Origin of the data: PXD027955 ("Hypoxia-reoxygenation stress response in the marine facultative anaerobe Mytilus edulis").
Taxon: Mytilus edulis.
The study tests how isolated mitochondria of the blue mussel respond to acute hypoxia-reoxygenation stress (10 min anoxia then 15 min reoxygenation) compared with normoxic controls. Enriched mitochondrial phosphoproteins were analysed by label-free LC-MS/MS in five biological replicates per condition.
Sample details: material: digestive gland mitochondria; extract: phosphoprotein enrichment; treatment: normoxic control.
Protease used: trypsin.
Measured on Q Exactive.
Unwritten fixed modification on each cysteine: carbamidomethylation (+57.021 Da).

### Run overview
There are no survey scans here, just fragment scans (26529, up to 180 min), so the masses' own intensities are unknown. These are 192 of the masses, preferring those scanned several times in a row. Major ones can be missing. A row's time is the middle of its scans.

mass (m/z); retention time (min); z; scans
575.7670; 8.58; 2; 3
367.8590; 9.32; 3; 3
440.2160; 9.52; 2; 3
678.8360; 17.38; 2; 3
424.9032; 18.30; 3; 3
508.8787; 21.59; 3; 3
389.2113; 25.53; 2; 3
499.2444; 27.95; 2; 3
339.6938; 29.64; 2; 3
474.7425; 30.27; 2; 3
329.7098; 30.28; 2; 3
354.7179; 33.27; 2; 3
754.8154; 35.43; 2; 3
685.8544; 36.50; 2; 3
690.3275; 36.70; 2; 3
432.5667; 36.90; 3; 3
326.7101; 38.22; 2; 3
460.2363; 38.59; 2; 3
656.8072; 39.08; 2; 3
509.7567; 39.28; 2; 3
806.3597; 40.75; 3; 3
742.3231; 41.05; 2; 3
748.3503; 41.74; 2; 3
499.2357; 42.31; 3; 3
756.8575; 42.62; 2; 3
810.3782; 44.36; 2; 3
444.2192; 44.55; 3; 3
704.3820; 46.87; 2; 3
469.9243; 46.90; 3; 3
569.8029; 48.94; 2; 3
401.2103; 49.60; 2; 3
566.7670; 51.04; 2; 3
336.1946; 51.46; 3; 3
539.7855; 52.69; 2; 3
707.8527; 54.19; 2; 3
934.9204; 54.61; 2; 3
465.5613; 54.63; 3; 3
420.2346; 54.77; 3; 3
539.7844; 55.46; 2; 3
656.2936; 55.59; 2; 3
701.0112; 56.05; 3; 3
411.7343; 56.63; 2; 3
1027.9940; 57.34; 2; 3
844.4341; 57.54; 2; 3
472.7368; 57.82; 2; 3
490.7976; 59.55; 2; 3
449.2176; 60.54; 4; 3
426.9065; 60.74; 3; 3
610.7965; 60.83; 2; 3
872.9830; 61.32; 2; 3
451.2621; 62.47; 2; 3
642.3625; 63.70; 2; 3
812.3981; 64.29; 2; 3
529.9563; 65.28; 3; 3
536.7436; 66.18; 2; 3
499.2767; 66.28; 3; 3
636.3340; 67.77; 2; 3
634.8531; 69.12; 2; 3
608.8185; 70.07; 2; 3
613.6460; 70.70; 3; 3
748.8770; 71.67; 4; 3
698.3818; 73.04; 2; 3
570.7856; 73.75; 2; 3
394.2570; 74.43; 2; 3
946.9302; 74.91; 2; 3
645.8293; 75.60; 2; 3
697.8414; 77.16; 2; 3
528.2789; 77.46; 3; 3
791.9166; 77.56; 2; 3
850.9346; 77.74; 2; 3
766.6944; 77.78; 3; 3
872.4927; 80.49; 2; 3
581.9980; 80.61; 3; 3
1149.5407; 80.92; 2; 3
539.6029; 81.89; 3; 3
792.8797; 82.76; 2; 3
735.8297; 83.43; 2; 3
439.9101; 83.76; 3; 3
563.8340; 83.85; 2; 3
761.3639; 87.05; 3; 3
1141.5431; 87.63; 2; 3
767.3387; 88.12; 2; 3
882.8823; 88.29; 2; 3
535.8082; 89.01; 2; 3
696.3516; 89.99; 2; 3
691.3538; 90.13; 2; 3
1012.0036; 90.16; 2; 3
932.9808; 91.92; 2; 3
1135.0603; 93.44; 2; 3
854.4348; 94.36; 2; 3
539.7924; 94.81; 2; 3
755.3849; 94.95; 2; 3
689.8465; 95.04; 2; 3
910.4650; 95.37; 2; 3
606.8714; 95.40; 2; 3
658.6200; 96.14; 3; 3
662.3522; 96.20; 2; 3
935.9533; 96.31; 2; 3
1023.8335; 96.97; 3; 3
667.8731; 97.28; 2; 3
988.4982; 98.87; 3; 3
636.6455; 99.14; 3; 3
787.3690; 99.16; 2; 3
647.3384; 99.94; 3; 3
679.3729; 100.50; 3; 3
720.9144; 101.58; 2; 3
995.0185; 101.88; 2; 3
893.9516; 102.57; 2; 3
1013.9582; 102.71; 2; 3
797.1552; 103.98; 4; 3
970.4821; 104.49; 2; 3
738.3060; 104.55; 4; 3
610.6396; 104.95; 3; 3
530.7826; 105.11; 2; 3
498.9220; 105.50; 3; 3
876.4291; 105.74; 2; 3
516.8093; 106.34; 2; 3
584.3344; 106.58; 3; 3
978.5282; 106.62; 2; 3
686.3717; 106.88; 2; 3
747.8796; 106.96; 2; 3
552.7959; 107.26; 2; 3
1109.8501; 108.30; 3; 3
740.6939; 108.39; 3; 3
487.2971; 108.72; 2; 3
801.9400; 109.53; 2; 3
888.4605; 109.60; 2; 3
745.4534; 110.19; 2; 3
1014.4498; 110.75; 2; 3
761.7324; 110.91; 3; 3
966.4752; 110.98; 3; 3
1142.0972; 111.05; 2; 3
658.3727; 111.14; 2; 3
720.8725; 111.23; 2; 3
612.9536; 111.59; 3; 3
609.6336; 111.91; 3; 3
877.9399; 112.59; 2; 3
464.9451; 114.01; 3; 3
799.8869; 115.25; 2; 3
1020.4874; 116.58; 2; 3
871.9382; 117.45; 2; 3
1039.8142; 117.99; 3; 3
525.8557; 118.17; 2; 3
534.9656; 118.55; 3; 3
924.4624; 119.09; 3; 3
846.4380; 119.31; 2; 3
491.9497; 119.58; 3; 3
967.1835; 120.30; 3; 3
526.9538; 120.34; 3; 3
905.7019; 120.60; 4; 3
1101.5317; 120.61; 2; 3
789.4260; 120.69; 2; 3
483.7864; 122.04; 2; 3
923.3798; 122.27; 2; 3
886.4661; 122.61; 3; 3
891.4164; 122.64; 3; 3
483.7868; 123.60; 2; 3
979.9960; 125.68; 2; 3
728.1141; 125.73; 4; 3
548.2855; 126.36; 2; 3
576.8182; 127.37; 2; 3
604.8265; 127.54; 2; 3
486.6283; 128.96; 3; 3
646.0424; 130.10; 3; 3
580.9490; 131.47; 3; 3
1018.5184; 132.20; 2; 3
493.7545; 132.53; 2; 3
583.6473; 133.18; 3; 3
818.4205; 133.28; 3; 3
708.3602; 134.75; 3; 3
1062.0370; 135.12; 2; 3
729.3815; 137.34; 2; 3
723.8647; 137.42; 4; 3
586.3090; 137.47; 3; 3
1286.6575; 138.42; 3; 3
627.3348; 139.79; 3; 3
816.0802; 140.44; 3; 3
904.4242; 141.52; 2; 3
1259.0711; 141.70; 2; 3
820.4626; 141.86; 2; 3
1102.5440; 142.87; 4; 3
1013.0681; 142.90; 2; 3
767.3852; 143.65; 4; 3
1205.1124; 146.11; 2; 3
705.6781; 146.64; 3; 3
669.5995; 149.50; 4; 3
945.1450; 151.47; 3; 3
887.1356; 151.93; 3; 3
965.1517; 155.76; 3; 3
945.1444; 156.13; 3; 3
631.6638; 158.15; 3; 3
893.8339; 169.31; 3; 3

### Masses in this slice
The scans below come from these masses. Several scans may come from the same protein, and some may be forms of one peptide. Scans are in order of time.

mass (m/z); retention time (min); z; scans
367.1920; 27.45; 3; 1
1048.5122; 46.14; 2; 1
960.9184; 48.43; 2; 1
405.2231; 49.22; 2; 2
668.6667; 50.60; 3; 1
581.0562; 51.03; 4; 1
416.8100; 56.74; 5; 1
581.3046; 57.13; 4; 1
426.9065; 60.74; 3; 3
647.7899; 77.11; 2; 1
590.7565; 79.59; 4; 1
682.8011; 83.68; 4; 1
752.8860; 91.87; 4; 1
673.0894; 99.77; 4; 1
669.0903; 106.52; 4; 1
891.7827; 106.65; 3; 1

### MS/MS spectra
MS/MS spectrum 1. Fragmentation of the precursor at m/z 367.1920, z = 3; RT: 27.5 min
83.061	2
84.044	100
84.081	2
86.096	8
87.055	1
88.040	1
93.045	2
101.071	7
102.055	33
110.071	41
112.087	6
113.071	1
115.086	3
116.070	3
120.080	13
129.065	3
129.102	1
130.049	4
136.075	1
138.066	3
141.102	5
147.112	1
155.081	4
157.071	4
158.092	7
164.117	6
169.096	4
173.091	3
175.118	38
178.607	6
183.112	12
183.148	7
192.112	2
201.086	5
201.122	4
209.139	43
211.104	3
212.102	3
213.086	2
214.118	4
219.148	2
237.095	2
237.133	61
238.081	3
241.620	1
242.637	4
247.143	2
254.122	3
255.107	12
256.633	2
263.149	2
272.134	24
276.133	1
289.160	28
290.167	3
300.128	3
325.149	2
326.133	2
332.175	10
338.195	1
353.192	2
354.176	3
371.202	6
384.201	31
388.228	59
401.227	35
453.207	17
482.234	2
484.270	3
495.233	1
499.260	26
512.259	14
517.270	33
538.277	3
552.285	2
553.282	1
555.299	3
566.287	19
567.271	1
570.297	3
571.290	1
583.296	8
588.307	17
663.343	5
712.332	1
Best match: HVFQAEVNR (prob. 99%)
Source protein: HSP90B (MEDL_30204, A0A8S3S5L7)
What each peak is:
84.044	imm. E-H2O
87.055	imm. N
101.071	imm. Q
102.055	imm. E
110.071	imm. H
112.087	imm. R-NH3
120.080	imm. F
158.092	y1-NH3
173.091	internal AE-CO
175.118	y1
201.086	internal AE
209.139	a2
214.118	internal VN
219.148	internal VF-CO
237.133	b2
247.143	internal VF
256.633	b4²⁺
272.134	y2-NH3
276.133	internal FQ
289.160	y2
371.202	y3-NH3
384.201	b3
388.228	y3
495.233	b4-NH3
499.260	y4-H2O
512.259	b4
517.270	y4
555.299	a5
570.297	y5-H2O
583.296	b5
588.307	y5
712.332	b6

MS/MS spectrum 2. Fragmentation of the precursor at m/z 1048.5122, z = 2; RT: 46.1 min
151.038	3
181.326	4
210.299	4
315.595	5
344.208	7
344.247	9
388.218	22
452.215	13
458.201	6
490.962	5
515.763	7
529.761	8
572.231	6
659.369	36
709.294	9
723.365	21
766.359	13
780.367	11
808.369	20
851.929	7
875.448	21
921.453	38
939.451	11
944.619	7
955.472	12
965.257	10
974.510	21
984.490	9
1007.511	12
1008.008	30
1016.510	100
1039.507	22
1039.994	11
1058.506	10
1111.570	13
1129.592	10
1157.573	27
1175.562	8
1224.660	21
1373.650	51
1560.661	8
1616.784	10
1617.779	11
Best match: ADRDNHVLHVTDTGIGM[+15.9949]TK (prob. 99%)
Source protein: HSP90B (MEDL_30204, A0A8S3S5L7)
What each peak is:
388.218	y4-CH4SO
452.215	y4
458.201	b4
529.761	b9²⁺
572.231	b5
659.369	y7-CH4SO
709.294	b6
723.365	y7
766.359	b14²⁺
780.367	a7
808.369	b7
875.448	y9-CH4SO
921.453	b8
939.451	y9
955.472	y17²⁺
974.510	y10-CH4SO
1016.510	prec-CH4SO²⁺
1039.507	prec-H2O²⁺
1039.994	prec-NH3²⁺
1058.506	b9
1111.570	y11-CH4SO
1157.573	b10
1175.562	y11
1373.650	b12

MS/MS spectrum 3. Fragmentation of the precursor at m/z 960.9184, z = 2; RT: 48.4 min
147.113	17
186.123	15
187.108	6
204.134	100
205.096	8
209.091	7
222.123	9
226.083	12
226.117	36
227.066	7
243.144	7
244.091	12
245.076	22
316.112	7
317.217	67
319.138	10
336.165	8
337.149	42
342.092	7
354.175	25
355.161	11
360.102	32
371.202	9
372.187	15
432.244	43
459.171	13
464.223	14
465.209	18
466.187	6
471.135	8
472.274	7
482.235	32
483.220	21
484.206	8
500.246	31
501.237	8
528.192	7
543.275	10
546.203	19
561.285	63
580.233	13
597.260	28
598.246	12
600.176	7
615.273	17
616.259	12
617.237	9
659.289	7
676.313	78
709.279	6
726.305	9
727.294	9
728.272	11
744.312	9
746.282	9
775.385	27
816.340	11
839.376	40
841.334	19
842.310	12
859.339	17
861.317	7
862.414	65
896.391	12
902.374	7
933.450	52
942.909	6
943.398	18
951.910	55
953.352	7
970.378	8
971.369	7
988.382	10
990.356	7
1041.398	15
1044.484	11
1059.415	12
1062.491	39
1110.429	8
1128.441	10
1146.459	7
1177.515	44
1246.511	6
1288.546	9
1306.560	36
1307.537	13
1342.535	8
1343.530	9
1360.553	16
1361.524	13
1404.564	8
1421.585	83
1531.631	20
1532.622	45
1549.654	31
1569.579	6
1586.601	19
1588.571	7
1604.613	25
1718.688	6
Best match: ENKQDEDEASVDEDIGK (prob. 99%)
Source protein: HSP90B (MEDL_30204, A0A8S3S5L7)
What each peak is:
147.113	y1
186.123	y2-H2O
187.108	y2-NH3
204.134	y2
226.083	b2-H2O
227.066	b2-NH3
243.144	internal NK
244.091	b2
245.076	internal DE
316.112	internal DEA
317.217	y3
342.092	internal DED-H2O
354.175	b3-H2O
355.161	b3-NH3
360.102	internal DED
371.202	internal NKQ
372.187	b3
432.244	y4
459.171	internal VDED
482.235	b4-H2O
483.220	b4-NH3
500.246	b4
543.275	y5-H2O
561.285	y5
597.260	b5-H2O
598.246	b5-NH3
615.273	b5
659.289	y6-NH3
676.313	y6
726.305	b6-H2O
727.294	b6-NH3
744.312	b6
775.385	y7
839.376	y15²⁺
841.334	b7-H2O
842.310	b7-NH3
859.339	b7
862.414	y8
896.391	y16²⁺
933.450	y9
951.910	prec-H2O²⁺
970.378	b8-H2O
988.382	b8
1041.398	b9-H2O
1044.484	y10-H2O
1059.415	b9
1062.491	y10
1128.441	b10-H2O
1146.459	b10
1177.515	y11
1288.546	y12-H2O
1306.560	y12
1342.535	b12-H2O
1343.530	b12-NH3
1360.553	b12
1404.564	y13-NH3
1421.585	y13
1531.631	y14-H2O
1532.622	y14-NH3
1549.654	y14
1586.601	b14-H2O
1604.613	b14

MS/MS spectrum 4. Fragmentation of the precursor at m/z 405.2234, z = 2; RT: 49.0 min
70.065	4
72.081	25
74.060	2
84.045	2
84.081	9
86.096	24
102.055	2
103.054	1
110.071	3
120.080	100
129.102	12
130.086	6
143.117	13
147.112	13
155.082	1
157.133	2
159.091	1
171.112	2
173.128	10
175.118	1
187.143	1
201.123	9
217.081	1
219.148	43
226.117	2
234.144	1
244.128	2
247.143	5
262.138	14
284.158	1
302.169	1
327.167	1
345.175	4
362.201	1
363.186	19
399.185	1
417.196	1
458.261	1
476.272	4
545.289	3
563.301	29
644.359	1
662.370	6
Best match: FVSLTDK (prob. 99%)
Source protein: HSP90B (MEDL_30204, A0A8S3S5L7)
What each peak is:
72.081	imm. V
74.060	imm. T
84.081	imm. K-NH3
86.096	imm. L/I
120.080	imm. F
129.102	y1-H2O
130.086	y1-NH3
147.112	y1
173.128	internal SL-CO
201.123	internal SL
217.081	internal TD
219.148	a2
244.128	y2-H2O
247.143	b2
262.138	y2
284.158	internal SLT-H2O
302.169	internal SLT
345.175	y3-H2O
363.186	y3
417.196	internal SLTD
458.261	y4-H2O
476.272	y4
545.289	y5-H2O
563.301	y5
644.359	y6-H2O
662.370	y6

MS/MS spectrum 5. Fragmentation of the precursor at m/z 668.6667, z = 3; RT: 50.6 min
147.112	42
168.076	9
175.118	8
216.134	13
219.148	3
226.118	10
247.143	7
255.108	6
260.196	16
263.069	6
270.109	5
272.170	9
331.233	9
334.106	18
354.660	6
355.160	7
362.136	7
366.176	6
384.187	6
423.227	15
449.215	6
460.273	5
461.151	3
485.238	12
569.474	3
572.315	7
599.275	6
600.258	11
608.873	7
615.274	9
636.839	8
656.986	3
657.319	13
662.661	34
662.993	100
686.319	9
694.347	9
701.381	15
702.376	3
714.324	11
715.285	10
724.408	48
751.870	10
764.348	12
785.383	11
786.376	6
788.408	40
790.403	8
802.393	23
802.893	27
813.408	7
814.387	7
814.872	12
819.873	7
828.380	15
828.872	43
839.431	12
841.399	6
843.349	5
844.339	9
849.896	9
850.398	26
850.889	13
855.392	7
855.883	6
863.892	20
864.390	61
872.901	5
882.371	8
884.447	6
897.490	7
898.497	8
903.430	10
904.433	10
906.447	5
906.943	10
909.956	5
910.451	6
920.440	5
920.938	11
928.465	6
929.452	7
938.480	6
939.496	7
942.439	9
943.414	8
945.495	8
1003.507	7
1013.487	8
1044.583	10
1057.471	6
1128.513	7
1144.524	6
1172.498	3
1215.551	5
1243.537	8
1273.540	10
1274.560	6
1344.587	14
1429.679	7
Best match: QGSKTDDEVVAREEEAIK (prob. 99%)
Source protein: HSP90B (MEDL_30204, A0A8S3S5L7)
What each peak is:
147.112	y1
168.076	b2-H2O
216.134	internal SK
255.108	b3-H2O
260.196	y2
331.233	y3
384.187	b4-NH3
460.273	y4
461.151	internal TDDE
485.238	b5-NH3
572.315	y10²⁺
599.275	b6-H2O
600.258	b6-NH3
636.839	y11²⁺
662.661	prec-H2O³⁺
662.993	prec-NH3³⁺
694.347	y12²⁺
715.285	b7-NH3
751.870	y13²⁺
764.348	b14-NH3²⁺
802.393	y14²⁺
802.893	y14²⁺ isotope
828.380	b15-H2O²⁺
828.872	b15-NH3²⁺
843.349	b8-H2O
844.339	b8-NH3
863.892	b16-H2O²⁺
864.390	b16-NH3²⁺
872.901	b16²⁺
909.956	y16²⁺
910.451	y16²⁺ isotope
920.440	b17-H2O²⁺
920.938	b17-NH3²⁺
928.465	y8-NH3
929.452	b17²⁺
938.480	y17²⁺
943.414	b9-NH3
945.495	y8

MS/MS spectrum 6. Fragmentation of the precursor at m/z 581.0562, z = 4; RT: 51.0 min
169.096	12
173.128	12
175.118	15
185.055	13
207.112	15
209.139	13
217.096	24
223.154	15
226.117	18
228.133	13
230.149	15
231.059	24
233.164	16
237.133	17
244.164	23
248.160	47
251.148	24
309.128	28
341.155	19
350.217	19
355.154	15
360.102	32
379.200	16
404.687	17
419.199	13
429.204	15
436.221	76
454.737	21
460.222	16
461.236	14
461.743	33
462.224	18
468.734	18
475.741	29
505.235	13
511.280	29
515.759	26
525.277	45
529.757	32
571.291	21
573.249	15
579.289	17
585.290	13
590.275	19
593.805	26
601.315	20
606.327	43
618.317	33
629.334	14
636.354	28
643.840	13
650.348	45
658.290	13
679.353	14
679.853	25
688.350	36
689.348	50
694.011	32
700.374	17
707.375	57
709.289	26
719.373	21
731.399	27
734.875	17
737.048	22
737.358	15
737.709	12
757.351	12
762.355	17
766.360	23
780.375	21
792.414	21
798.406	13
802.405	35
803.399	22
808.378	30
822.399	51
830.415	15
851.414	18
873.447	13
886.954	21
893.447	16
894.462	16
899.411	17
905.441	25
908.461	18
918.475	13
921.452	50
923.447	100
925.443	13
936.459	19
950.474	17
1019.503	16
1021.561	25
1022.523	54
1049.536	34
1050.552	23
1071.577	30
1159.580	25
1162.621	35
Best match: IKADRDNHVLHVTDTGIGMTK (prob. 99%)
Source protein: HSP90B (MEDL_30204, A0A8S3S5L7)
What each peak is:
228.133	internal GIG
230.149	y2-H2O
248.160	y2
350.217	internal HVL
379.200	y3
419.199	y4-NH3
436.221	y4
462.224	y9²⁺
475.741	b8²⁺
525.277	b9²⁺
571.291	y11-H2O²⁺
606.327	y6
629.334	b17³⁺
650.348	b11²⁺
694.011	y19³⁺
707.375	y7
803.399	y15-NH3²⁺
822.399	y8
886.954	b16²⁺
905.441	y9-H2O
923.447	y9
950.474	b8
1022.523	y10
1049.536	b9
1159.580	y11
1162.621	b10

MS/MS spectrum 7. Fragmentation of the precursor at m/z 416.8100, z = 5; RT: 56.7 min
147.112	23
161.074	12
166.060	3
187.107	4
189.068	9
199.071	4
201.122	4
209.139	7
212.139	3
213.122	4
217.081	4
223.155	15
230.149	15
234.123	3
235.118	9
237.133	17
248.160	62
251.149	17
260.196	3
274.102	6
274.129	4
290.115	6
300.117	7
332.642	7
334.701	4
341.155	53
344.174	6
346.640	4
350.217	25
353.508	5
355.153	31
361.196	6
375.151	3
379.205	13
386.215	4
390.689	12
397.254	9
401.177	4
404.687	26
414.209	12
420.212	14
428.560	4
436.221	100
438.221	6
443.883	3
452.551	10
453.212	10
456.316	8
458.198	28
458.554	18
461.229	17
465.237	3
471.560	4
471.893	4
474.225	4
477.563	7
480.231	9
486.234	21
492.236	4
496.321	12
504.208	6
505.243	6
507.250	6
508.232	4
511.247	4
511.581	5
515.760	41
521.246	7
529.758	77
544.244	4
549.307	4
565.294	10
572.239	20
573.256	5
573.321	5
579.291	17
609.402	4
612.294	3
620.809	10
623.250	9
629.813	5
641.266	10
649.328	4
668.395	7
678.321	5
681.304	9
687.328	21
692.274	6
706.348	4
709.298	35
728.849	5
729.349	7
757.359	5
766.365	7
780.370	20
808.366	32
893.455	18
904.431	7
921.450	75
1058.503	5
Relative to scan 2, this peptide measures about 16.00 Da lighter. The peaks in common include scan 2's b4, b5, b6, b7, b8, b9, b9²⁺ and b14²⁺. Shifted by that mass: that scan's y4 to 436.221.
Best match: ADRDNHVLHVTDTGIGMTK (prob. 99%)
Source protein: HSP90B (MEDL_30204, A0A8S3S5L7)
What each peak is:
147.112	y1
161.074	internal GM-CO
189.068	internal GM
199.071	internal TD-H2O
201.122	internal VT
209.139	internal HV-CO
217.081	internal TD
223.155	internal LH-CO
230.149	y2-H2O
237.133	internal HV
248.160	y2
251.149	internal LH
274.102	internal DTG
290.115	internal GMT
346.640	b6-NH3²⁺
350.217	internal HVL
353.508	b9³⁺
355.153	b6²⁺
375.151	internal TDTG
404.687	b7²⁺
420.212	b11³⁺
436.221	y4
458.198	b4
458.554	b12³⁺
461.229	b8²⁺
492.236	b13³⁺
511.247	b14³⁺
511.581	b14³⁺ isotope
521.246	b9-NH3²⁺
529.758	b9²⁺
544.244	a5
549.307	y5
572.239	b5
579.291	b10²⁺
620.809	b11-H2O²⁺
629.813	b11²⁺
678.321	b12-H2O²⁺
681.304	a6
687.328	b12²⁺
692.274	b6-NH3
709.298	b6
728.849	b13-H2O²⁺
729.349	b13-H2O²⁺ isotope
757.359	b14-H2O²⁺
766.365	b14²⁺
780.370	a7
808.366	b7
893.455	a8
904.431	b8-NH3
921.450	b8
1058.503	b9
Likely also present: HPGSFDIVHIK (3+, m/z 417.23): b2 235.118, y2 260.196, y3 397.254, y4 496.321, y5 609.402, b6 641.266

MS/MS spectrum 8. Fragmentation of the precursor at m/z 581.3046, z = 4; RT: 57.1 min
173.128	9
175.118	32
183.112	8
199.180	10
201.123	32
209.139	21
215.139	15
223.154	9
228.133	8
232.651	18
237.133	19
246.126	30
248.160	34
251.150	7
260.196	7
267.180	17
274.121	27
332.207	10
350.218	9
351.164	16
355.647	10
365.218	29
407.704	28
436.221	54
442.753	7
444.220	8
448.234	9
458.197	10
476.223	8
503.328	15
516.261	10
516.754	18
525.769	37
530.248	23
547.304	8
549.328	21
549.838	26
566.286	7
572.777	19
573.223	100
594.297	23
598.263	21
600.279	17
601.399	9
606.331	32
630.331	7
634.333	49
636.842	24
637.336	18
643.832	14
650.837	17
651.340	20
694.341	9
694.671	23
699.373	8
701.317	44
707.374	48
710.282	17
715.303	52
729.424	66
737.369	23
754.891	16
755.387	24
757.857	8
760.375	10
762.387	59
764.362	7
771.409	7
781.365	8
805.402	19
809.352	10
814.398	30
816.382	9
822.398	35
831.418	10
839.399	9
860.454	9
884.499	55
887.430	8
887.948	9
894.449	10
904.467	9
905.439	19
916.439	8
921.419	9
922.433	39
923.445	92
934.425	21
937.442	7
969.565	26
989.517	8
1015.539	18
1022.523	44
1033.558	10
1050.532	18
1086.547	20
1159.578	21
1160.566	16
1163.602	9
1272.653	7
Compared with scan 6, the neutral mass is about 0.99 Da heavier. Recurring here: scan 6's y2, y4, y6, y7, y8, y9, y10 and y11. Shifted by that mass, divided by the ion's charge: scan 6's b9 to 1050.532, b9²⁺ to 525.769, b10 to 1163.602, b11²⁺ to 650.837, b16²⁺ to 887.430.
Best match: IKADRDN[+0.9840]HVLHVTDTGIGMTK (prob. 90%)
Source protein: HSP90B (MEDL_30204, A0A8S3S5L7)
What each peak is:
228.133	internal GIG
248.160	y2
350.218	internal HVL
407.704	b7²⁺
436.221	y4
458.197	internal ADRD
525.769	b9²⁺
606.331	y6
636.842	y12²⁺
650.837	b11²⁺
651.340	b11²⁺ isotope
694.341	y19³⁺
694.671	y19³⁺ isotope
699.373	b6
707.374	y7
754.891	y14²⁺
755.387	y14²⁺ isotope
814.398	b7
822.398	y8
887.430	b16²⁺
905.439	y9-H2O
923.445	y9
934.425	b8-NH3
1022.523	y10
1050.532	b9
1159.578	y11
1163.602	b10
1272.653	y12

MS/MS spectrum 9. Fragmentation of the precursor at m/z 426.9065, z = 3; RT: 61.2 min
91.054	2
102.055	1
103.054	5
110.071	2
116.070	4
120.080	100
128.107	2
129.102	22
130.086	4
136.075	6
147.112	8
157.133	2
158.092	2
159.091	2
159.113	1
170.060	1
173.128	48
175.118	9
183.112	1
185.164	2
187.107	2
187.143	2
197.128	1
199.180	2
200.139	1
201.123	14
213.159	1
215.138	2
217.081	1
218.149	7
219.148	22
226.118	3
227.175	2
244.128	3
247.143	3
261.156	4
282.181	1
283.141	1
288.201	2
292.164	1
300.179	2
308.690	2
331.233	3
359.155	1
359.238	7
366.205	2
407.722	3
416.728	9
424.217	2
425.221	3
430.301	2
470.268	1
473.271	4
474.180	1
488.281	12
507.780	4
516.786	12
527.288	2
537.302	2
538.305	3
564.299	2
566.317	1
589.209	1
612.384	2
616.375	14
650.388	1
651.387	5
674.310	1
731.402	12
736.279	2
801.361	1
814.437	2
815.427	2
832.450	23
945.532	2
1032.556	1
Against scan 4, this peptide measures about 469.27 Da heavier. Shared peaks include that scan's b2. Moved by the same mass: that scan's y1 to 616.375 (y5 here), y2 to 731.402 (y6 here), y3 to 832.450 (y7 here), y4 to 945.532 (y8 here), y5 to 1032.556 (y9 here).
Best match: FVSLTDKEALR (prob. 99%)
Source protein: HSP90B (MEDL_30204, A0A8S3S5L7)
What each peak is:
102.055	imm. E
120.080	imm. F
158.092	y1-NH3
159.113	internal VS-CO
173.128	internal SL-CO
175.118	y1
183.112	internal SL-H2O
187.107	internal VS
187.143	internal LT-CO
197.128	internal LT-H2O
201.123	internal SL
215.138	internal LT
217.081	internal TD
219.148	a2
244.128	internal DK
247.143	b2
288.201	y2
300.179	y5-NH3²⁺
308.690	y5²⁺
359.238	y3
366.205	y6²⁺
407.722	y7-H2O²⁺
416.728	y7²⁺
470.268	y4-H2O
473.271	y8²⁺
488.281	y4
507.780	y9-H2O²⁺
516.786	y9²⁺
566.317	y10²⁺
616.375	y5
731.402	y6
814.437	y7-H2O
815.427	y7-NH3
832.450	y7
945.532	y8
1032.556	y9

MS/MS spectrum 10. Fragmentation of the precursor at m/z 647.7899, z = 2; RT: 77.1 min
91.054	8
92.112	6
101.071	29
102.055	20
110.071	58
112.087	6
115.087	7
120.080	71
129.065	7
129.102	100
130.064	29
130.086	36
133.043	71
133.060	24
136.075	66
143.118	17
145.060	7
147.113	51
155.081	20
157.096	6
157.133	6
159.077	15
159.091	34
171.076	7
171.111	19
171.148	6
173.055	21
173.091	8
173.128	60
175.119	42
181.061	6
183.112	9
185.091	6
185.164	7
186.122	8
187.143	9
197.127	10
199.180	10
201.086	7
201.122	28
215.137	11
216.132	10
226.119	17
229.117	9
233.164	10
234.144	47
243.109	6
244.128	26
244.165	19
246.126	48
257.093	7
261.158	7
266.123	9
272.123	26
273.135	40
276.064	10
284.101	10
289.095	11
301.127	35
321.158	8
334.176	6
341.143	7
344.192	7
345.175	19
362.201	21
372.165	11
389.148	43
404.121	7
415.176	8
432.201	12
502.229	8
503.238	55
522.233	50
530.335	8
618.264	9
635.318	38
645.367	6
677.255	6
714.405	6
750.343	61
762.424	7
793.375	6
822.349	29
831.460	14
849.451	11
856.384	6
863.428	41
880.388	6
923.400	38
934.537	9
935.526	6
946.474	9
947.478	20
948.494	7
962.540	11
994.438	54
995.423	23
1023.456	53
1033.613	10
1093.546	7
Best match: DGVCLDICQSK (prob. 99%)
Source protein: ADAM17 (MEDL_63361, A0A8S3VAE9)
What each peak is:
101.071	imm. Q
129.102	y1-H2O
130.086	y1-NH3
133.043	imm. C(cam)
145.060	a2
147.113	y1
173.055	b2
216.132	y2-H2O
234.144	y2
244.128	a3
272.123	b3
344.192	y3-H2O
345.175	y3-NH3
362.201	y3
389.148	internal CLD
502.229	internal CLDI
522.233	y4
635.318	y5
750.343	y6
863.428	y7
1023.456	y8

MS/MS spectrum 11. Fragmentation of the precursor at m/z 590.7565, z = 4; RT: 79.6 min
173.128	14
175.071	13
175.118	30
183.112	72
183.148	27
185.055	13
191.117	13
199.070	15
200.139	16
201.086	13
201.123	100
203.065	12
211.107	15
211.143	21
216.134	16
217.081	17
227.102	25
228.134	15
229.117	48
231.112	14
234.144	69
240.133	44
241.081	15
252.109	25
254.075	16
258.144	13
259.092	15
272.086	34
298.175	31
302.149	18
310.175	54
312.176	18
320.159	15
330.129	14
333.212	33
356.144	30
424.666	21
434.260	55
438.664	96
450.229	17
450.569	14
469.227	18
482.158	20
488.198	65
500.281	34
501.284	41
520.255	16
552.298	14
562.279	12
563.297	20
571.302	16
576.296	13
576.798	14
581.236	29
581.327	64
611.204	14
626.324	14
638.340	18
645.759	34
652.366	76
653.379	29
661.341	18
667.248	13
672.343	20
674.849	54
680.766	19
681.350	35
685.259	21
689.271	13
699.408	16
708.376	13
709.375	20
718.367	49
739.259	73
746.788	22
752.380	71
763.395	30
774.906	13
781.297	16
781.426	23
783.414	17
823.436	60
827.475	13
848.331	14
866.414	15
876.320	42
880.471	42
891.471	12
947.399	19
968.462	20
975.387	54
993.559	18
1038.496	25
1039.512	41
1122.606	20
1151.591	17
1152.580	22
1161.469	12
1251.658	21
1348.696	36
Best match: HNDDEQHVWESDSEAFTVSK (prob. 99%)
Source protein: HSP90B (MEDL_30204, A0A8S3S5L7)
What each peak is:
216.134	y2-H2O
234.144	y2
252.109	b2
302.149	internal AFT-H2O
320.159	internal AFT
333.212	y3
434.260	y4
438.664	b7²⁺
482.158	b4
488.198	b8²⁺
581.236	b9²⁺
581.327	y5
611.204	b5
645.759	b10²⁺
652.366	y6
680.766	b11-NH3²⁺
689.271	b11²⁺
739.259	b6
746.788	b12²⁺
763.395	y7-H2O
781.297	b13-H2O²⁺
848.331	a7
876.320	b7
947.399	a8
975.387	b8
1161.469	b9

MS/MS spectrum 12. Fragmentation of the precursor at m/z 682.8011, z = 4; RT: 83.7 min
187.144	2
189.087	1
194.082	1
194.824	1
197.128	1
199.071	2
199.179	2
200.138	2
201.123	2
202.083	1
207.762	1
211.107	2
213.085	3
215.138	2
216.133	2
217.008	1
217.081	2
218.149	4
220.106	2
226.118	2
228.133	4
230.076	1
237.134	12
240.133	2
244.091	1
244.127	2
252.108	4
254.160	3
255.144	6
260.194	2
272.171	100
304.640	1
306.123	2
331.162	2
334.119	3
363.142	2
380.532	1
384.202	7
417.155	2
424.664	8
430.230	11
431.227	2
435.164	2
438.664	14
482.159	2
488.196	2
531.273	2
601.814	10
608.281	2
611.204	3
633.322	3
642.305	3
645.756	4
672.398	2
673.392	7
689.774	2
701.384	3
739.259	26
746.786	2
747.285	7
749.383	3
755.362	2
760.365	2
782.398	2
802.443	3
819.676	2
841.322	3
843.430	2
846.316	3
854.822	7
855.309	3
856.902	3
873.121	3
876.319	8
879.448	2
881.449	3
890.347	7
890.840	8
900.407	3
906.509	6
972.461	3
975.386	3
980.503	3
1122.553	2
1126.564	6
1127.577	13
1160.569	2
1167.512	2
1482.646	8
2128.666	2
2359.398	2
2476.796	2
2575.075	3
Compared with scan 11, the neutral mass is about 368.18 Da heavier. Recurring here: that scan's b5, b6, b7, b7²⁺, b8, b8²⁺, b10²⁺ and b12²⁺. Shifted by that mass: that scan's y3 to 701.384 (y6 here), y4 to 802.443 (y7 here).
Best match: HNDDEQHVWESDSEAFTVSKDPR (prob. 99%)
Source protein: HSP90B (MEDL_30204, A0A8S3S5L7)
What each peak is:
189.087	internal ES-CO
199.071	internal ES-H2O
201.123	internal TV
202.083	internal ND-CO
213.085	internal DP
216.133	internal SK
217.081	internal ES
230.076	internal ND
237.134	internal HV
244.127	internal KD
252.108	b2
254.160	y2-H2O
255.144	y2-NH3
272.171	y2
331.162	internal SKD
430.230	internal VSKD
438.664	b7²⁺
482.159	b4
488.196	b8²⁺
611.204	b5
645.756	b10²⁺
701.384	y6
739.259	b6
746.786	b12²⁺
802.443	y7
819.676	b21³⁺
846.316	b14-NH3²⁺
854.822	b14²⁺
876.319	b7
890.347	b15²⁺
975.386	b8

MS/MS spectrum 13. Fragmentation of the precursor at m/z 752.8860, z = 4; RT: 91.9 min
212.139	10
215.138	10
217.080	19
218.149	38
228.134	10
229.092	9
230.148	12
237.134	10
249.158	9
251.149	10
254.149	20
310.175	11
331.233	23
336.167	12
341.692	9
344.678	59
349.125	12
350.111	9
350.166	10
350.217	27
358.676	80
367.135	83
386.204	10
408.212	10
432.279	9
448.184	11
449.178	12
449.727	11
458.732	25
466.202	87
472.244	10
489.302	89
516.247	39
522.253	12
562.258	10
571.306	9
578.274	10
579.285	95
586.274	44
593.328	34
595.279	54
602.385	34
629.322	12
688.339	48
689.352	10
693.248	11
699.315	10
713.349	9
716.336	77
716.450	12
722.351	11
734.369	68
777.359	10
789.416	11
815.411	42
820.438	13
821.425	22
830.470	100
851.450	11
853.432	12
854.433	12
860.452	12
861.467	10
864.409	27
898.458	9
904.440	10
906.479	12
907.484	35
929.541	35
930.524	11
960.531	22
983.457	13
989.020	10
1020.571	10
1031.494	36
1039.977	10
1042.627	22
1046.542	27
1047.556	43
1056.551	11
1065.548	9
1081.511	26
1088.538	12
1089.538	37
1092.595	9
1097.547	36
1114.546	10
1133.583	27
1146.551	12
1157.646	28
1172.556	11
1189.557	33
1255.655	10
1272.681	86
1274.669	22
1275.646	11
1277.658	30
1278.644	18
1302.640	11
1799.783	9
Best match: DNHVLHVTDTGIGM[+15.9949]TKN[+0.9840]DLVNNLGTIAK picked at isotope +1 (prob. 90%)
Source protein: HSP90B (MEDL_30204, A0A8S3S5L7)
What each peak is:
212.139	internal TK-H2O
215.138	internal TI
217.080	internal TD
218.149	y2
228.134	internal NL
229.092	internal NN
230.148	internal TK
237.134	internal HV
251.149	internal LH
331.233	y3
349.125	b3-H2O
350.111	b3-NH3
350.166	b6-NH3²⁺
350.217	internal HVL
358.676	b6²⁺
367.135	b3
386.204	internal NLGT
408.212	b7²⁺
432.279	y4
449.178	b4-NH3
449.727	b8-H2O²⁺
458.732	b8²⁺
466.202	b4
489.302	y5
516.247	b9²⁺
562.258	b5-NH3
579.285	b5
586.274	b11-H2O²⁺
595.279	b11²⁺
602.385	y6
699.315	b6-NH3
716.336	b6
815.411	b7
830.470	y8
853.432	y16²⁺
898.458	b8-H2O
929.541	y9
983.457	b18²⁺
989.020	y19²⁺
1031.494	b9
1039.977	b19²⁺
1042.627	y10
1046.542	y20²⁺
1088.538	y21-NH3²⁺
1089.538	b20²⁺
1114.546	b10-H2O
1146.551	b21²⁺
1157.646	y11
1189.557	b11
1255.655	y12-NH3
1272.681	y12
1302.640	b12

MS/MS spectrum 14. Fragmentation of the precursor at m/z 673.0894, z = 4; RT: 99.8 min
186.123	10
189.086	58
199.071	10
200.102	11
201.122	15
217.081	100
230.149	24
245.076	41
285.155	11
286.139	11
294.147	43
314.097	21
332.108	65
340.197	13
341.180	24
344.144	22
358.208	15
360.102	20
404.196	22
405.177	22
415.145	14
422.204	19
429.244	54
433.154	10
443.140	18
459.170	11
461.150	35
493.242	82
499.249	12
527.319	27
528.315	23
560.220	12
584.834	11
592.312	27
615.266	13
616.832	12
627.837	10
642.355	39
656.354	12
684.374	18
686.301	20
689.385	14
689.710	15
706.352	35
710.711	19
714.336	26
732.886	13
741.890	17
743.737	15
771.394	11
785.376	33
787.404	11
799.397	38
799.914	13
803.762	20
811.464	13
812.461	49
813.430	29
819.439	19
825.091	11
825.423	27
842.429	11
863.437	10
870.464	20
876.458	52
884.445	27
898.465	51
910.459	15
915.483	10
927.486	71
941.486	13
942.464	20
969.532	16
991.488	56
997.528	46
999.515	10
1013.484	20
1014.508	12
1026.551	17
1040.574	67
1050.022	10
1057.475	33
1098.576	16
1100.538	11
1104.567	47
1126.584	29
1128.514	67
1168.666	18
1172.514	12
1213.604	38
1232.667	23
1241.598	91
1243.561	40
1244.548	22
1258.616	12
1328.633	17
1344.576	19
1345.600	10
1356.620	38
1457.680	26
Best match: TDDEVVAREEEAIKLDGLNVAQM[+15.9949]K (prob. 99%)
Source protein: HSP90B (MEDL_30204, A0A8S3S5L7)
What each peak is:
189.086	a2
199.071	b2-H2O
217.081	b2
230.149	y2-CH4SO
285.155	internal GLN
286.139	internal LDG
294.147	y2
314.097	b3-H2O
332.108	b3
344.144	internal DEV
358.208	y3-CH4SO
360.102	internal DDE
404.196	y3-H2O
405.177	y3-NH3
422.204	y3
429.244	y4-CH4SO
433.154	a4
443.140	b4-H2O
459.170	internal DDEV
461.150	b4
493.242	y4
528.315	y5-CH4SO
560.220	b5
584.834	y11-CH4SO²⁺
592.312	y5
616.832	y11²⁺
642.355	y6-CH4SO
706.352	y6
710.711	y19³⁺
743.737	y20³⁺
799.397	b22³⁺
812.461	y8-CH4SO
819.439	y7
825.091	y22³⁺
825.423	y22³⁺ isotope
863.437	y23³⁺
876.458	y8
927.486	y9-CH4SO
991.488	y9
1040.574	y10-CH4SO
1104.567	y10
1168.666	y11-CH4SO
1232.667	y11
1344.576	b12
1457.680	b13

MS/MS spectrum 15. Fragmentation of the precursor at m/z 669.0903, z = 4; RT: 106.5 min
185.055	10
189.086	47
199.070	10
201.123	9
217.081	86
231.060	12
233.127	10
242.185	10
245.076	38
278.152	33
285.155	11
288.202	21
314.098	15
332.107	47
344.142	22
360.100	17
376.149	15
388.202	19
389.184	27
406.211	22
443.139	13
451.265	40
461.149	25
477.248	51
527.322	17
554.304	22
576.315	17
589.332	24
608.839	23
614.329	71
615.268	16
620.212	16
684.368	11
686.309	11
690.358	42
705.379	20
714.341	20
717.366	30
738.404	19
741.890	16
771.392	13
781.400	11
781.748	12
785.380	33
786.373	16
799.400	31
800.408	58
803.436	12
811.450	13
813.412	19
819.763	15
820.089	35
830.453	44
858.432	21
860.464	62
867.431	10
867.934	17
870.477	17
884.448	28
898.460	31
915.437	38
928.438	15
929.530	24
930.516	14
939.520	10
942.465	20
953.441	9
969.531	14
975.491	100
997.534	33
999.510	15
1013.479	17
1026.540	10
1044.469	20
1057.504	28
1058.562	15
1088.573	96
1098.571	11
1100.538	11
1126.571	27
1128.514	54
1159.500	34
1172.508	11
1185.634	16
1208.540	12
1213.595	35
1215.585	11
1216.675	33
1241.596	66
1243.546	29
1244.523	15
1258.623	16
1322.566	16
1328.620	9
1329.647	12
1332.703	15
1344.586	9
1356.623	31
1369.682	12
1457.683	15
Against scan 14, the neutral mass is about 16.00 Da lighter. Recurring here: that scan's b2, b3, b4, b12, b13 and b22³⁺. Shifted by that mass: scan 14's y2 to 278.152, y3 to 406.211, y4 to 477.248, y5 to 576.315, y6 to 690.358.
Best match: TDDEVVAREEEAIKLDGLNVAQMK (prob. 99%)
Source protein: HSP90B (MEDL_30204, A0A8S3S5L7)
What each peak is:
189.086	a2
199.070	b2-H2O
217.081	b2
278.152	y2
285.155	internal GLN
314.098	b3-H2O
332.107	b3
344.142	internal DEV
360.100	internal DDE
388.202	y3-H2O
389.184	y3-NH3
406.211	y3
443.139	b4-H2O
461.149	b4
477.248	y4
576.315	y5
608.839	y11²⁺
690.358	y6
705.379	y19³⁺
738.404	y20³⁺
799.400	b22³⁺
803.436	y7
819.763	y22³⁺
860.464	y8
975.491	y9
999.510	y18-NH3²⁺
1088.573	y10
1216.675	y11
1344.586	b12
1457.683	b13

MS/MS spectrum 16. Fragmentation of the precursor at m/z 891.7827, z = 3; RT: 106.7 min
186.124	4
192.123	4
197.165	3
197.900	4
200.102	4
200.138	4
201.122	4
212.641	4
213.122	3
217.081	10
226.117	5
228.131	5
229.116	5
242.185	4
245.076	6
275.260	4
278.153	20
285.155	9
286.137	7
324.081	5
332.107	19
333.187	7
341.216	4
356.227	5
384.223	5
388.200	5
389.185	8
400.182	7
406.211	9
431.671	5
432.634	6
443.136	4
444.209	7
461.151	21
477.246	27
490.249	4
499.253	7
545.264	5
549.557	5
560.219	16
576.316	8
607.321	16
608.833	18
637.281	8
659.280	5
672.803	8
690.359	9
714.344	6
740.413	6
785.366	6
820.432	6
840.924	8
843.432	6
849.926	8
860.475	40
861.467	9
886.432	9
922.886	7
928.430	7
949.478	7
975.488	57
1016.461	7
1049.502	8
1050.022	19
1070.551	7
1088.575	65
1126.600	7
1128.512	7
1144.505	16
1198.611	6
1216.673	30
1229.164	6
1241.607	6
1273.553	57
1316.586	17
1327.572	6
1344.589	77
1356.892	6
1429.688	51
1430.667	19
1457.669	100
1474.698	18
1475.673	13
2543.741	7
The same neutral mass as scan 15, in a different charge state and at about the same time. The peaks in common include that scan's y4, y5, y6, y8, y9, y10, y11 and y11²⁺.
Best match: TDDEVVAREEEAIKLDGLNVAQMK (prob. 99%)
Source protein: HSP90B (MEDL_30204, A0A8S3S5L7)
What each peak is:
200.102	internal AQ
201.122	internal EV-CO
217.081	b2
229.116	internal EV
242.185	internal IK
245.076	internal DE
278.153	y2
285.155	internal GLN
286.137	internal LDG
332.107	b3
384.223	internal GLNV
388.200	y3-H2O
389.185	y3-NH3
400.182	internal DGLN
406.211	y3
443.136	b4-H2O
461.151	b4
477.246	y4
560.219	b5
576.316	y5
608.833	y11²⁺
637.281	b11²⁺
659.280	b6
672.803	b12²⁺
690.359	y6
840.924	b15-H2O²⁺
843.432	y8-NH3
849.926	b15²⁺
860.475	y8
886.432	b8
975.488	y9
1049.502	b19²⁺
1070.551	y10-H2O
1088.575	y10
1144.505	b10
1198.611	b22²⁺
1216.673	y11
1273.553	b11
1316.586	a12
1327.572	b12-NH3
1344.589	b12
1457.669	b13

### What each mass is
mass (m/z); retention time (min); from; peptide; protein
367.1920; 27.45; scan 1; HVFQAEVNR; HSP90B (A0A8S3S5L7)
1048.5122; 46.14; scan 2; ADRDNHVLHVTDTGIGM[+15.9949]TK; HSP90B (A0A8S3S5L7)
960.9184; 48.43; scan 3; ENKQDEDEASVDEDIGK; HSP90B (A0A8S3S5L7)
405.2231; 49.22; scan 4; FVSLTDK; HSP90B (A0A8S3S5L7)
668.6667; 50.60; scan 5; QGSKTDDEVVAREEEAIK; HSP90B (A0A8S3S5L7)
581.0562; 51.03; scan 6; IKADRDNHVLHVTDTGIGMTK; HSP90B (A0A8S3S5L7)
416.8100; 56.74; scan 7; ADRDNHVLHVTDTGIGMTK; HSP90B (A0A8S3S5L7)
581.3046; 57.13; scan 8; IKADRDN[+0.9840]HVLHVTDTGIGMTK; HSP90B (A0A8S3S5L7)
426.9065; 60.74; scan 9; FVSLTDKEALR; HSP90B (A0A8S3S5L7)
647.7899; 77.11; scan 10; DGVCLDICQSK; ADAM17 (A0A8S3VAE9)
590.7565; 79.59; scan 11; HNDDEQHVWESDSEAFTVSK; HSP90B (A0A8S3S5L7)
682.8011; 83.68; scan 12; HNDDEQHVWESDSEAFTVSKDPR; HSP90B (A0A8S3S5L7)
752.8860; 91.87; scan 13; DNHVLHVTDTGIGM[+15.9949]TKN[+0.9840]DLVNNLGTIAK picked at isotope +1; HSP90B (A0A8S3S5L7)
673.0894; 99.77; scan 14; TDDEVVAREEEAIKLDGLNVAQM[+15.9949]K; HSP90B (A0A8S3S5L7)
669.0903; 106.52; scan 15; TDDEVVAREEEAIKLDGLNVAQMK; HSP90B (A0A8S3S5L7)
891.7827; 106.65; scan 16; TDDEVVAREEEAIKLDGLNVAQMK; HSP90B (A0A8S3S5L7)

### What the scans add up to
- Scans 1, 2, 3, 4, 5, 6, 7, 8, 9, 11, 12, 13, 14, 15 and 16: 11 peptides of HSP90B (MEDL_30204, A0A8S3S5L7). These scans cover residues 23-39, 42-69, 78-86, 119-129, 138-170 and 216-238 of its 312 residues.